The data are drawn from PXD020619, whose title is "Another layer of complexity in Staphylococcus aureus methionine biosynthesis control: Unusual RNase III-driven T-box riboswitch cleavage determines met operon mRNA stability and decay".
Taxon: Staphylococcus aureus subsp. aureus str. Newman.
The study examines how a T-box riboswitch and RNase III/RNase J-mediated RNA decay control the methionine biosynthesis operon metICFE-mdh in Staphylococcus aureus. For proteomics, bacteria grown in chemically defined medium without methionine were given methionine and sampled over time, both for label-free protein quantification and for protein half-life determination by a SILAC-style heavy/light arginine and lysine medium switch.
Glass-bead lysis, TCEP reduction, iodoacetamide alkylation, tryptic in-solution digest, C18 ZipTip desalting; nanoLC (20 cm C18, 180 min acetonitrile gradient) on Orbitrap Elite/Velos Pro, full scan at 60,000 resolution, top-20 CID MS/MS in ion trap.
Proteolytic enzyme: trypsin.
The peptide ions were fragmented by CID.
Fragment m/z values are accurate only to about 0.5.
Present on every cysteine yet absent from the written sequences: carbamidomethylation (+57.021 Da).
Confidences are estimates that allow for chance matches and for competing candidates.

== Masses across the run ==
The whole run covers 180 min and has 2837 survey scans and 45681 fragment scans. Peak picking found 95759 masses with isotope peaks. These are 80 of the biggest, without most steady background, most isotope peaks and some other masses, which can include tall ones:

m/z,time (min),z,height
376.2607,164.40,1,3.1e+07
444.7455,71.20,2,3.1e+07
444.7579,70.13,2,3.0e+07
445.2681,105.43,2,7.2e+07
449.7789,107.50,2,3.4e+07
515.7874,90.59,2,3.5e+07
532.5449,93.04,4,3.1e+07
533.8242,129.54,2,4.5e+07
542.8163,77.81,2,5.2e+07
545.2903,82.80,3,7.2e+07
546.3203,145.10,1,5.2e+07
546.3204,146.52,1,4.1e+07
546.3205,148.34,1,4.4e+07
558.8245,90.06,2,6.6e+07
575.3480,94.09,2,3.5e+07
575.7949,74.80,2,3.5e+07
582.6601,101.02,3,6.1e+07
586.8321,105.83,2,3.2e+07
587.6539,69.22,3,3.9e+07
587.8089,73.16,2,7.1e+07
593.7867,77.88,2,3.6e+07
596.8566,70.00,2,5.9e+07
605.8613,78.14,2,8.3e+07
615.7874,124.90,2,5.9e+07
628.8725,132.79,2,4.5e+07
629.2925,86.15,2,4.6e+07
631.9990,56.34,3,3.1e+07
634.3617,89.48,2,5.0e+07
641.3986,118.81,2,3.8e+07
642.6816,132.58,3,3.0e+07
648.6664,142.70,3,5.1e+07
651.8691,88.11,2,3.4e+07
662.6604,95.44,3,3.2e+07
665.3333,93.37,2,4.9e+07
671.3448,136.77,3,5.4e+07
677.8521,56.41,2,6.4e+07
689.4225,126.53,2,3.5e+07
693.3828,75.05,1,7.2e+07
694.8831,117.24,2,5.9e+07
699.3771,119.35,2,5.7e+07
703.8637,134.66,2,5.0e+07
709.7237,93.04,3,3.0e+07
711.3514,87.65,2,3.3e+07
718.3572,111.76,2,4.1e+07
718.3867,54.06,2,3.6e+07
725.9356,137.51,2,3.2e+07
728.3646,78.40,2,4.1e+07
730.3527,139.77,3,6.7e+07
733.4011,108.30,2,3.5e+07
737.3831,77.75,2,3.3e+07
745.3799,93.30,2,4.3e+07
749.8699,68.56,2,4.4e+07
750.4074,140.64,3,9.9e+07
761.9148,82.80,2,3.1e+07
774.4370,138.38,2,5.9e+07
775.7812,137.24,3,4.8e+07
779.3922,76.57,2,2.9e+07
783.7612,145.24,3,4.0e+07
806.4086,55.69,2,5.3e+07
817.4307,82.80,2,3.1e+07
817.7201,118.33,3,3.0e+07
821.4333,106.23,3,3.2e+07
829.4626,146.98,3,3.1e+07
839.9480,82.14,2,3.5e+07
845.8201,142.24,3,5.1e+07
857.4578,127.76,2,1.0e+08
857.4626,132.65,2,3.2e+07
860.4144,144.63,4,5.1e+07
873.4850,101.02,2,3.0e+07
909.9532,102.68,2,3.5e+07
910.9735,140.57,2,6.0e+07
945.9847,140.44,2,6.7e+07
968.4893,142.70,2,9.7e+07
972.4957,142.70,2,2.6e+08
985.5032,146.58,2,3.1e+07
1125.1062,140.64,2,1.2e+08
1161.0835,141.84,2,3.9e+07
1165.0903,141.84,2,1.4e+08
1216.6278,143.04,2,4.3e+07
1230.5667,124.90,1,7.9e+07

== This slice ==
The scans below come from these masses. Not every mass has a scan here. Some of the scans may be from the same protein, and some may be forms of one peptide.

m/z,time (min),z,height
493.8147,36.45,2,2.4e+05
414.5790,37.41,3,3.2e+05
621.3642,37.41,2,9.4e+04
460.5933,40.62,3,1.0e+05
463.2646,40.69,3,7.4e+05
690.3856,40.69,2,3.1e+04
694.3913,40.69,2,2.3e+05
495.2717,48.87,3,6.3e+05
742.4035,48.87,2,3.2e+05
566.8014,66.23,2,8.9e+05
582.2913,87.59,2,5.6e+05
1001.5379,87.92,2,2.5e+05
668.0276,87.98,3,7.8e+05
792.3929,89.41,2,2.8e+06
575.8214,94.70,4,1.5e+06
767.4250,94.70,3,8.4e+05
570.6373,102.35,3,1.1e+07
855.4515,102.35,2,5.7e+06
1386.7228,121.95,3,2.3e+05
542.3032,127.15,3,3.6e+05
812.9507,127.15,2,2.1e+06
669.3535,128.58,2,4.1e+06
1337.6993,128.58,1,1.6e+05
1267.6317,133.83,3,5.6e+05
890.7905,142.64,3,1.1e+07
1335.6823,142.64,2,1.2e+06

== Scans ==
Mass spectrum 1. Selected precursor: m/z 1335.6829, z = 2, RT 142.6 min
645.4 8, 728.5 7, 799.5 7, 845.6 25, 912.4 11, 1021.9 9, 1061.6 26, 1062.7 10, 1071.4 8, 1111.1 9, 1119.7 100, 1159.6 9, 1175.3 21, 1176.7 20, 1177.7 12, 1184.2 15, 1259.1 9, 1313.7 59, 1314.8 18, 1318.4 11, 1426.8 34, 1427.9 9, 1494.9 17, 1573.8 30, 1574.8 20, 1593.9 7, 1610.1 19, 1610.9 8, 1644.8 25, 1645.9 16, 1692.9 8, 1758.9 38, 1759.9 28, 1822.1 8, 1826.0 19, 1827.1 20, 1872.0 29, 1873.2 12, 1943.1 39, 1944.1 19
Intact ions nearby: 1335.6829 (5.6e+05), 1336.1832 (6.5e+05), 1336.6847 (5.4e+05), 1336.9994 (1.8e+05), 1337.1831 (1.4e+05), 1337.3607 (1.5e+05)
Marked peaks:
645.4 y5
845.6 y7 +AE
1061.6 y9 +TD
1176.7 y10 +D
1313.7 y11 +H
1426.8 y12 +I
1573.8 y13 +F
1644.8 y14 +A
1758.9 y15 +N
1872.0 y16 +I
1943.1 y17 +A
1021.9 y18++ +V
1071.4 y19++ +V
1119.7 y20++ +P
1184.2 y21++ +E
728.5 b7
799.5 b8 +A
1494.9 b14
1610.1 b15 +D
1826.0 b17 +TD
1159.6 y10-NH3
1175.3 y21-H2O++
1692.9 b16-H2O
1062.7 y9 isotope
1177.7 y10 isotope
1314.8 y11 isotope
1427.9 y12 isotope
1574.8 y13 isotope
1610.9 b15 isotope
1645.9 y14 isotope
1759.9 y15 isotope
1827.1 b17 isotope
1873.2 y16 isotope
1944.1 y17 isotope
Likeliest peptide: FGVEPVVAINAFIHDTDAEVEYVK(+8.01) - 0.99

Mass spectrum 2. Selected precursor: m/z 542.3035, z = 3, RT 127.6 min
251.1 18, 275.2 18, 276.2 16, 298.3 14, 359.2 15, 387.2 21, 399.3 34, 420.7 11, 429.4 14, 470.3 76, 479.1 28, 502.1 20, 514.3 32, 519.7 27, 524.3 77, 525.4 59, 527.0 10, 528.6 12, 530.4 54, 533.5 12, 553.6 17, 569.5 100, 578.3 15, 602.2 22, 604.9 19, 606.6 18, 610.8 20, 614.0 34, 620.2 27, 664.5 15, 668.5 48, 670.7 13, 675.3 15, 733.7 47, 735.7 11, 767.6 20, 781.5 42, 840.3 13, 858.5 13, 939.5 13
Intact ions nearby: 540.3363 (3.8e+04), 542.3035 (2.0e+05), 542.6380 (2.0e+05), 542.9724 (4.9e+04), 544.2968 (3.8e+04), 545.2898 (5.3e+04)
Marked peaks:
298.3 y2 +IR(+10.01)
399.3 y3 +T
470.3 y4 +A
569.5 y5 +V
668.5 y6 +V
767.6 y7 +V
553.6 y11++
858.5 b9
578.3 b12++ +VVV
614.0 b13++ +A
664.5 b14++ +T
387.2 b4-H2O
420.7 b9-H2O++
939.5 b10-H2O
604.9 b13-H2O++
Likeliest peptide: EAGFDPAAVVVVATIR(+10.01) - 0.99

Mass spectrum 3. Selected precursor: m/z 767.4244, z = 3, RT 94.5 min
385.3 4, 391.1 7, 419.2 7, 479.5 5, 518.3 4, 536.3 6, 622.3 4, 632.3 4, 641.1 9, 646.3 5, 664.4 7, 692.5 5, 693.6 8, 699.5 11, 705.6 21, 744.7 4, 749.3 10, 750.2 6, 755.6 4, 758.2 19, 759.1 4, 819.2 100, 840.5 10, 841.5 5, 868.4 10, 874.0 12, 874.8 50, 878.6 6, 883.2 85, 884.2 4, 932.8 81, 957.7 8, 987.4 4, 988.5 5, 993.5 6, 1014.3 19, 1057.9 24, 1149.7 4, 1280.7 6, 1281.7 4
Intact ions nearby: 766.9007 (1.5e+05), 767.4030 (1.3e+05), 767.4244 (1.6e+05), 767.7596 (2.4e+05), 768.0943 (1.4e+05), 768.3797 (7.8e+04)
Marked peaks:
957.7 y9
479.5 y9++
819.2 y15++
883.2 y16++ +Q
932.8 y17++ +V
622.3 y17+++
1014.3 y18++ +Y
1057.9 y19++ +S
705.6 y19+++
536.3 b5
664.4 b6 +Q
988.5 b18++
874.0 y16-H2O++
699.5 y19-H2O+++
419.2 b4-H2O
518.3 b5-H2O
646.3 b6-H2O
Likeliest peptide: ADSYVQPFEIGK(+8.01)PIVSHVVAK(+8.01) - 0.90

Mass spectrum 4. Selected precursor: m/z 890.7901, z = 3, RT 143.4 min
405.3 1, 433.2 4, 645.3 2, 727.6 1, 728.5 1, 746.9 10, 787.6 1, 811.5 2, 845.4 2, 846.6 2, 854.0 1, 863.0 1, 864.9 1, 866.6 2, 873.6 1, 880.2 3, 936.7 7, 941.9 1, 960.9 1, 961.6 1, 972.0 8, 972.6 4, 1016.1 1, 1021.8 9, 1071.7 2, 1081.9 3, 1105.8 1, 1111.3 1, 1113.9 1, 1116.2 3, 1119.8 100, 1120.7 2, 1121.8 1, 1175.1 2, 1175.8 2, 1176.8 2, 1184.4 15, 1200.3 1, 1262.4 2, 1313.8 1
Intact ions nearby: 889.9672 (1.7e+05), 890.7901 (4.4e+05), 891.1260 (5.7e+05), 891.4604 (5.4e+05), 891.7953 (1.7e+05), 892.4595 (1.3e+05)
The same neutral mass as scan 1, at another charge. The peaks in common include scan 1's y7, y18++, y20++ and y21++.
Marked peaks:
845.4 y7
880.2 y15++
936.7 y16++ +I
972.0 y17++ +A
1021.8 y18++ +V
1119.8 y20++ +PV
746.9 y20+++
1184.4 y21++ +E
433.2 b4
1175.1 y21-H2O++
Likeliest peptide: FGVEPVVAINAFIHDTDAEVEYVK(+8.01) - 0.99

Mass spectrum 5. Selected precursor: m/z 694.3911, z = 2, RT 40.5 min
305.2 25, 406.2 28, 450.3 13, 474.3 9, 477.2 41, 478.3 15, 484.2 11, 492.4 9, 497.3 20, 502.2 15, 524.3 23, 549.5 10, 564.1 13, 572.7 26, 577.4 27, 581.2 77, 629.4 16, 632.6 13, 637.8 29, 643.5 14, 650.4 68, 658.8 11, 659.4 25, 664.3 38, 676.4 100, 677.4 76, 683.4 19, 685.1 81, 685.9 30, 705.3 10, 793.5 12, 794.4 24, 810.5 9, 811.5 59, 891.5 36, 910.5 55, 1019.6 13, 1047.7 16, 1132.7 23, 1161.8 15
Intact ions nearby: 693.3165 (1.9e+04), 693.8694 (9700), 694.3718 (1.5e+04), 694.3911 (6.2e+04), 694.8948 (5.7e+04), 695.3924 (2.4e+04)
Marked peaks:
497.3 y4
683.4 y6 +AD
811.5 y7 +Q
406.2 y7++
910.5 y8 +V
1047.7 y9 +H
524.3 y9++
581.2 y10++ +N
478.3 b4
577.4 b5 +V
705.3 b6 +Q
891.5 b8 +AD
1019.6 b9 +Q
1132.7 b10 +I
793.5 y7-H2O
794.4 y7-NH3
450.3 a4
549.5 a5
685.1 precursor-H2O++
Likeliest peptide: IINHVQADQITK(+8.01) - 0.99

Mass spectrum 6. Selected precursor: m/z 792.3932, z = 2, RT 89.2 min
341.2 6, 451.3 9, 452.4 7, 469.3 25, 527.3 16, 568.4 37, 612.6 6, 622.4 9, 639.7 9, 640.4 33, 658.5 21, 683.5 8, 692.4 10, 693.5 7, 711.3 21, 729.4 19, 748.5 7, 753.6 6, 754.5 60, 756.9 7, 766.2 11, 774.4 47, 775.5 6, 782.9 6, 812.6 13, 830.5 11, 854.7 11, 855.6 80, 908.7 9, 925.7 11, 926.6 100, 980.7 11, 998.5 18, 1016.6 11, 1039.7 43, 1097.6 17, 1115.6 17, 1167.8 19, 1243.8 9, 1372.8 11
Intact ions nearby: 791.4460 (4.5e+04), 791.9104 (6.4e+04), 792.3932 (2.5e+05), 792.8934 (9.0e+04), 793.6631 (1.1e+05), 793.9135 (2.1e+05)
Marked peaks:
341.2 y3 +EGK(+8.01)
469.3 y4 +Q
568.4 y5 +V
754.5 y6 +W
855.6 y7 +T
926.6 y8 +A
1039.7 y9 +L
1167.8 y10 +Q
692.4 y12++ +SE
658.5 b6
729.4 b7 +A
830.5 b8 +T
1016.6 b9 +W
1115.6 b10 +V
1243.8 b11 +Q
1372.8 b12 +E
451.3 y4-H2O
683.5 y12-H2O++
527.3 b5-H2O
640.4 b6-H2O
711.3 b7-H2O
812.6 b8-H2O
998.5 b9-H2O
1097.6 b10-H2O
Likeliest peptide: EASEQLATWVQEGK(+8.01) - 0.99

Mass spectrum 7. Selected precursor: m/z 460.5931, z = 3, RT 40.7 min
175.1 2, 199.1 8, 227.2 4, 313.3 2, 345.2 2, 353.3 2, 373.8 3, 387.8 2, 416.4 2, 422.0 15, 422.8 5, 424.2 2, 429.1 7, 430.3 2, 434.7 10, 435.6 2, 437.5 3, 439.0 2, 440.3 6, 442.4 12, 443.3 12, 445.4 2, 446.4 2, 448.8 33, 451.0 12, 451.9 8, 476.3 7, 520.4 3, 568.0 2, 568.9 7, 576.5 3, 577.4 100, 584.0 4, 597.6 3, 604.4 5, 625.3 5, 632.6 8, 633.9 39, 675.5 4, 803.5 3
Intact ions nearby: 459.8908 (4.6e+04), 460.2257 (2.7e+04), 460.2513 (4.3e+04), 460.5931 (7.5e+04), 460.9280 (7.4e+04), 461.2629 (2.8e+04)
Relative to scan 5, this peptide measures about 8.01 Da lighter. Moved by the same mass, divided by the ion's charge: that scan's y6 to 675.5, y7 to 803.5, y9++ to 520.4.
Marked peaks:
604.4 y5
675.5 y6 +A
803.5 y7 +Q
520.4 y9++ +HV
633.9 y11++ +IN
227.2 b2 +II
353.3 b6++
446.4 b8++ +AD
199.1 a2
313.3 a3
577.4 b5 or y10++
Likeliest peptide: IINHVQADQITK - 0.99

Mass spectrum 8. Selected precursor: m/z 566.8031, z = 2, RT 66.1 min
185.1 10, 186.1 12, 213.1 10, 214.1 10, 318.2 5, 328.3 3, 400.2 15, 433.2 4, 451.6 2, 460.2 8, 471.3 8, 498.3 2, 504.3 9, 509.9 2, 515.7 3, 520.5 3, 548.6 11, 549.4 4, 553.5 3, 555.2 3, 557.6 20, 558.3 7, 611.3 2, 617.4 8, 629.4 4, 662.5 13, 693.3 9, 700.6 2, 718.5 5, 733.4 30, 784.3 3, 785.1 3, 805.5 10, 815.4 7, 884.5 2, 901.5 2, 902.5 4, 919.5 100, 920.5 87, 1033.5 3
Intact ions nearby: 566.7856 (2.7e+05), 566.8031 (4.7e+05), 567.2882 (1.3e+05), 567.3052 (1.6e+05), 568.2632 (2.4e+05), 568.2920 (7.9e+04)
Marked peaks:
318.2 y2 +YK(+8.01)
433.2 y3 +D
504.3 y4 +A
617.4 y5 +L
718.5 y6 +T
805.5 y7 +S
920.5 y8 +D
1033.5 y9 +I
213.1 b2 +VI
328.3 b3 +D
629.4 b6 +STL
815.4 b8 +AD
902.5 y8-H2O
498.3 b5-H2O
611.3 b6-H2O
185.1 a2
557.6 precursor-H2O++
Likeliest peptide: VIDSTLADYK(+8.01) - 0.99

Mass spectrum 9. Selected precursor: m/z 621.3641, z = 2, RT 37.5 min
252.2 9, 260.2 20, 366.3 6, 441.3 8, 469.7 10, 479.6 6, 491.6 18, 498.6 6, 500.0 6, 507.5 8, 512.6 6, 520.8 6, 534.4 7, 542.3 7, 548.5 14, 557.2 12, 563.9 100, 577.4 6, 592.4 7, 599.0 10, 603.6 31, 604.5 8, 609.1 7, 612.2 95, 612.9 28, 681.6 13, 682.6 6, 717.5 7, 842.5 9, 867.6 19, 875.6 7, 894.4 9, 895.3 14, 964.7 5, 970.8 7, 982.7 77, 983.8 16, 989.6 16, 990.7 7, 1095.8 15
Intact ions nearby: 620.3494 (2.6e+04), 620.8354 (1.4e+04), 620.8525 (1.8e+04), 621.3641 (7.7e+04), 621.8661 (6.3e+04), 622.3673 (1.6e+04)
Marked peaks:
260.2 y2 +LK
842.5 y8
970.8 y9 +K
563.9 y10++ +R
867.6 b8
982.7 b9 +D
1095.8 b10 +L
548.5 b10++
964.7 b9-H2O
612.2 precursor-H2O++
983.8 b9 isotope
Likeliest peptide: DRKPVTVADLK - 0.98

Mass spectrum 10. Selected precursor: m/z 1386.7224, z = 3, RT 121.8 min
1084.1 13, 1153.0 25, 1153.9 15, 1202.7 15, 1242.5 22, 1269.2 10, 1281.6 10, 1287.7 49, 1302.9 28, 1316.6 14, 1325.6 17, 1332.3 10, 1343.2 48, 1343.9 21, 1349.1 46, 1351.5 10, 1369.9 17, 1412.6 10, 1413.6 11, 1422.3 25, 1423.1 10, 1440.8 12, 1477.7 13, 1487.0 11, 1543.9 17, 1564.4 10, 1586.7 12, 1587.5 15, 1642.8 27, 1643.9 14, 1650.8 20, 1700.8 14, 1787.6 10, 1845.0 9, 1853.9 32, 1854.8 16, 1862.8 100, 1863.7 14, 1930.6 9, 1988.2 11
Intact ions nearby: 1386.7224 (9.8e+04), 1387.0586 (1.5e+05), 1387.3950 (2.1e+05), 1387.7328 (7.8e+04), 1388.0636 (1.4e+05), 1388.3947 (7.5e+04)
Marked peaks:
1084.1 y21++
1153.0 y22++ +H
1343.2 y26++
1586.7 y31++
1650.8 y32++ +Q
1316.6 b12
1642.8 b16
1325.6 b39+++
1643.9 b16 isotope
Likeliest peptide: DAIK(+8.01)PNLVQSIEGTPALVHGGPFANIAHGCNSILATETAR(+10.01) - 0.60 / none of these - 0.40

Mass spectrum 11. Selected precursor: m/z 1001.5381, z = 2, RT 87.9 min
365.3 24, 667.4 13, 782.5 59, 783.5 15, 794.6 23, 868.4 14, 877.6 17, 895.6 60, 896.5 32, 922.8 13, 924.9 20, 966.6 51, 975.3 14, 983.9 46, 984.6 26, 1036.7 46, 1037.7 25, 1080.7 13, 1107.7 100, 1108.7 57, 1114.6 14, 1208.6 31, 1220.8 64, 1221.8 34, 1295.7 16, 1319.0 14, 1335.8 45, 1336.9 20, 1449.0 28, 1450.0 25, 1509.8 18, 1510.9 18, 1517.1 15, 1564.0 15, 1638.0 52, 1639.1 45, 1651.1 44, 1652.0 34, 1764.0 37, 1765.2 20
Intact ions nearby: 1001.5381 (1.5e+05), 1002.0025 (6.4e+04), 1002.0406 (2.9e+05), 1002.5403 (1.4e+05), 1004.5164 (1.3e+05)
Marked peaks:
365.3 y3 +PIK(+8.01)
794.6 y7
922.8 y8 +Q
1036.7 y9 +N
1107.7 y10 +A
1220.8 y11 +I
1335.8 y12 +D
1449.0 y13 +L
1564.0 y14 +D
1651.1 y15 +S
1764.0 y16 +L
667.4 b6
782.5 b7 +D
895.6 b8 +I
966.6 b9 +A
1080.7 b10 +N
1208.6 b11 +Q
1295.7 b12 +S
1509.8 b14 +TL
1638.0 b15 +Q
877.6 b8-H2O
783.5 b7 isotope
896.5 b8 isotope
1037.7 y9 isotope
1108.7 y10 isotope
1221.8 y11 isotope
1336.9 y12 isotope
1450.0 y13 isotope
1510.9 b14 isotope
1639.1 b15 isotope
1652.0 y15 isotope
1765.2 y16 isotope
Likeliest peptide: THLSDLDIANQSTLQPIK(+8.01) - 0.99

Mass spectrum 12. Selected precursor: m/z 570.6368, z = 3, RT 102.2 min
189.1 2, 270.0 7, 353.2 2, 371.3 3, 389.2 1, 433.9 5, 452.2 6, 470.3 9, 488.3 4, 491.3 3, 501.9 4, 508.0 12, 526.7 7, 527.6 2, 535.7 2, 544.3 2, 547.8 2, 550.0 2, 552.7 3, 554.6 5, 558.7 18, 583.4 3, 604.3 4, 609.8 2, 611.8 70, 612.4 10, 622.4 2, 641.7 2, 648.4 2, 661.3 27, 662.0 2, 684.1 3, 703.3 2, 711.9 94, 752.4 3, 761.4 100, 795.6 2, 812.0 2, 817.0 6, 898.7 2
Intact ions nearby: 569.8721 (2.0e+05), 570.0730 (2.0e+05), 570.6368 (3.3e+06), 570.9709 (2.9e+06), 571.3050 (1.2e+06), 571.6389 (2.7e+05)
Marked peaks:
433.9 y7++
491.3 y8++ +D
526.7 y9++ +A
583.4 y10++ +L
611.8 y11++ +G
661.3 y12++ +V
711.9 y13++ +T
761.4 y14++ +V
508.0 y14+++
189.1 b2 +ST
488.3 b5 +VTV
752.4 y14-H2O++
270.0 b3-H2O
371.3 b4-H2O
470.3 b5-H2O
Likeliest peptide: STVTVGLADAFHELNK(+8.01) - 0.99

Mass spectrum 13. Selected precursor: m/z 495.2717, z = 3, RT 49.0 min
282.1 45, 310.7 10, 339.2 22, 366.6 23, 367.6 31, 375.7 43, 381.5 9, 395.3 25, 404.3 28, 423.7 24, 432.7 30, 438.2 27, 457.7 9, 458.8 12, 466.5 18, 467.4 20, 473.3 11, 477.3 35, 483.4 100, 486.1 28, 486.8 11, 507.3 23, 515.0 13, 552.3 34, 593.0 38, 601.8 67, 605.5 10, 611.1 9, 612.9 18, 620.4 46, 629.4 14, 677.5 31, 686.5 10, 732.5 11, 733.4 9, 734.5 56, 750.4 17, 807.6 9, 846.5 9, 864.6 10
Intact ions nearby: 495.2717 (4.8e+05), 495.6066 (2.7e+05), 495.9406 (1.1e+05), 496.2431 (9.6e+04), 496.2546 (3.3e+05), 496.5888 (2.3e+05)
Marked peaks:
282.1 y2 +PR(+10.01)
438.2 y4 +GV
552.3 y5 +N
750.4 y7 +PT
375.7 y7++
807.6 y8 +G
404.3 y8++
864.6 y9 +G
432.7 y9++
507.3 b5
620.4 b6 +L
310.7 b6++
677.5 b7 +G
339.2 b7++
734.5 b8 +G
367.6 b8++
601.8 b13++
457.7 b10-H2O++
515.0 b11-H2O++
593.0 b13-H2O++
Likeliest peptide: HVNVGLGGPTNGVPR(+10.01) - 0.99

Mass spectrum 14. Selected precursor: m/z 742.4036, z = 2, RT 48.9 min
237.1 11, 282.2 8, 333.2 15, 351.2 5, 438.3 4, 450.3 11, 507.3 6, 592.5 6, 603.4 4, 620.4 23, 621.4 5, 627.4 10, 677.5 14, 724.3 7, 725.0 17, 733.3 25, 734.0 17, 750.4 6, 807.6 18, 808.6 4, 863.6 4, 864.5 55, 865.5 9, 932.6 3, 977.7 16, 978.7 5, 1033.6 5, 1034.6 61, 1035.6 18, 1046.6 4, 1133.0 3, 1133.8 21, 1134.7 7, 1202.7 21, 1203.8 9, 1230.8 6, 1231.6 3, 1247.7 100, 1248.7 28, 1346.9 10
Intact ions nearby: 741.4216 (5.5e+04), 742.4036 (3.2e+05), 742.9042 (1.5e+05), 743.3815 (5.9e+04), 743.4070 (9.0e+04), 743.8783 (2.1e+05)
The same neutral mass as scan 13, at another charge and at about the same time. Shared peaks include scan 13's b5, b6, b7, y2, y4, y7, y8 and y9.
Marked peaks:
282.2 y2 +PR(+10.01)
438.3 y4 +GV
750.4 y7 +PTN
807.6 y8 +G
864.5 y9 +G
977.7 y10 +L
1034.6 y11 +G
1133.8 y12 +V
1247.7 y13 +N
1346.9 y14 +V
237.1 b2 +HV
351.2 b3 +N
450.3 b4 +V
507.3 b5 +G
620.4 b6 +L
677.5 b7 +G
932.6 b10 +GPT
1046.6 b11 +N
1202.7 b13 +GV
1230.8 y13-NH3
333.2 b3-H2O
603.4 b6-NH3
592.5 a6
733.3 precursor-H2O++
621.4 b6 isotope
808.6 y8 isotope
865.5 y9 isotope
978.7 y10 isotope
1035.6 y11 isotope
1134.7 y12 isotope
1203.8 b13 isotope
1231.6 y13-NH3 isotope
1248.7 y13 isotope
Likeliest peptide: HVNVGLGGPTNGVPR(+10.01) - 0.99

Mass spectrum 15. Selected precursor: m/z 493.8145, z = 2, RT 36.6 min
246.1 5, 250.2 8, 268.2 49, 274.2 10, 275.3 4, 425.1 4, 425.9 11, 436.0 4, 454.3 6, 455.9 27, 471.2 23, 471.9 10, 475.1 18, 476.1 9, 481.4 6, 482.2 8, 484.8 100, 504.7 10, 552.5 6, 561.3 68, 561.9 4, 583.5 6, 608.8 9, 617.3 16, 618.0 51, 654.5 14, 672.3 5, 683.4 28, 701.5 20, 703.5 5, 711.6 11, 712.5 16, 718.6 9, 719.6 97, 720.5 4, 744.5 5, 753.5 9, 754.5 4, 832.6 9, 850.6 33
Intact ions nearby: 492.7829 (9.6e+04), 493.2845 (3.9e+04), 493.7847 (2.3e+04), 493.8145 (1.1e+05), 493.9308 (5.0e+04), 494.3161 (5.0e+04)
Marked peaks:
268.2 y2 +LK(+8.01)
454.3 y4 +AD
654.5 y6 +TV
753.5 y7 +V
850.6 y8 +P
425.9 y8++
719.6 b7
832.6 b8 +L
250.2 y2-H2O
701.5 b7-H2O
484.8 precursor-H2O++
720.5 b7 isotope
754.5 y7 isotope
Likeliest peptide: K(+8.01)PVTVADLK(+8.01) - 0.99

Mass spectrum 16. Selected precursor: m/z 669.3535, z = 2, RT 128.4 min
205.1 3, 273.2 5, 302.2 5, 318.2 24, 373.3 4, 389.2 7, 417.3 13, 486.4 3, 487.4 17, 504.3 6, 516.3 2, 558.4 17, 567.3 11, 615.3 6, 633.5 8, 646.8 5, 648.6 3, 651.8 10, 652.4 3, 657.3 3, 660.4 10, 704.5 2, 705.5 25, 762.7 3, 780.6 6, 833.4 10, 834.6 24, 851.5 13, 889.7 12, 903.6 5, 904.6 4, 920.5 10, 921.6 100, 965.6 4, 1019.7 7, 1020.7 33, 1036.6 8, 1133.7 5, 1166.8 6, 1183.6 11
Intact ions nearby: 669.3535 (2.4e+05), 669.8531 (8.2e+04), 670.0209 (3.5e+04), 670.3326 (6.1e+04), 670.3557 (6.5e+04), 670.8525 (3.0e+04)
Marked peaks:
302.2 y2 +FK(+8.01)
373.3 y3 +A
487.4 y4 +N
558.4 y5 +A
705.5 y6 +F
834.6 y7 +E
921.6 y8 +S
1020.7 y9 +V
1133.7 y10 +L
567.3 y10++
205.1 b2 +GF
318.2 b3 +L
417.3 b4 +V
504.3 b5 +S
633.5 b6 +E
780.6 b7 +F
851.5 b8 +A
965.6 b9 +N
1036.6 b10 +A
1183.6 b11 +F
903.6 y8-H2O
486.4 b5-H2O
615.3 b6-H2O
833.4 b8-H2O
1019.7 b10-NH3
1166.8 b11-NH3
389.2 a4
660.4 precursor-H2O++
Likeliest peptide: GFLVSEFANAFK(+8.01) - 0.99

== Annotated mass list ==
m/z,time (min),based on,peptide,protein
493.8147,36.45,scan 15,K(+8.01)PVTVADLK(+8.01),fhs
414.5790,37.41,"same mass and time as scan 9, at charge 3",DRKPVTVADLK,fhs
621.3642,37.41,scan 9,DRKPVTVADLK,fhs
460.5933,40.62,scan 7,IINHVQADQITK,Uncharacterized protein (A0A0H3KI57)
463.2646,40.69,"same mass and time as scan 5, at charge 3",IINHVQADQITK(+8.01),Uncharacterized protein (A0A0H3KI57)
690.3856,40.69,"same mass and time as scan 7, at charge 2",IINHVQADQITK,Uncharacterized protein (A0A0H3KI57)
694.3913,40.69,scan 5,IINHVQADQITK(+8.01),Uncharacterized protein (A0A0H3KI57)
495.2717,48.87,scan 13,HVNVGLGGPTNGVPR(+10.01),fhs
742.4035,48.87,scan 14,HVNVGLGGPTNGVPR(+10.01),fhs
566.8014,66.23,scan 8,VIDSTLADYK(+8.01),Uncharacterized protein (A0A0H3KI57)
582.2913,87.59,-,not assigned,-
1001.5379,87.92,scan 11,THLSDLDIANQSTLQPIK(+8.01),fhs
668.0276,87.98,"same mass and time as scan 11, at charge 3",THLSDLDIANQSTLQPIK(+8.01),fhs
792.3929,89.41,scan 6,EASEQLATWVQEGK(+8.01),Uncharacterized protein (A0A0H3KI57)
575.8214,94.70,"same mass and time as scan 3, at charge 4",ADSYVQPFEIGK(+8.01)PIVSHVVAK(+8.01),Uncharacterized protein (A0A0H3KI57)
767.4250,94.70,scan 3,ADSYVQPFEIGK(+8.01)PIVSHVVAK(+8.01),Uncharacterized protein (A0A0H3KI57)
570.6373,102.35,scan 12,STVTVGLADAFHELNK(+8.01),fhs
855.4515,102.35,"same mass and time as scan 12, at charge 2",STVTVGLADAFHELNK(+8.01),fhs
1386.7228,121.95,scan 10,DAIK(+8.01)PNLVQSIEGTPALVHGGPFANIAHGCNSILATETAR(+10.01) (uncertain),"fhs, if the peptide is right"
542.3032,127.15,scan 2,EAGFDPAAVVVVATIR(+10.01),fhs
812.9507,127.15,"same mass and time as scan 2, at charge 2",EAGFDPAAVVVVATIR(+10.01),fhs
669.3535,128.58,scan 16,GFLVSEFANAFK(+8.01),Uncharacterized protein (A0A0H3KI57)
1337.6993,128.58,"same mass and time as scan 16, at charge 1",GFLVSEFANAFK(+8.01),Uncharacterized protein (A0A0H3KI57)
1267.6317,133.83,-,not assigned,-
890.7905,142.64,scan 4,FGVEPVVAINAFIHDTDAEVEYVK(+8.01),fhs
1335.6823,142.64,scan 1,FGVEPVVAINAFIHDTDAEVEYVK(+8.01),fhs

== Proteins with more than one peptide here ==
- Scans 1, 2, 4, 9, 11, 12, 13, 14 and 15: 7 peptides of Formate--tetrahydrofolate ligase (fhs, A6QHR5). These scans cover residues 2-19, 72-87, 176-190, 229-239, 317-332 and 370-393 of its 555 residues. Scan 10 may belong here too.
- Scans 3, 5, 6, 7, 8 and 16: 5 peptides of Uncharacterized protein (NWMN_2091, A0A0H3KI57). These scans cover residues 56-86, 99-110 and 272-297 of its 333 residues.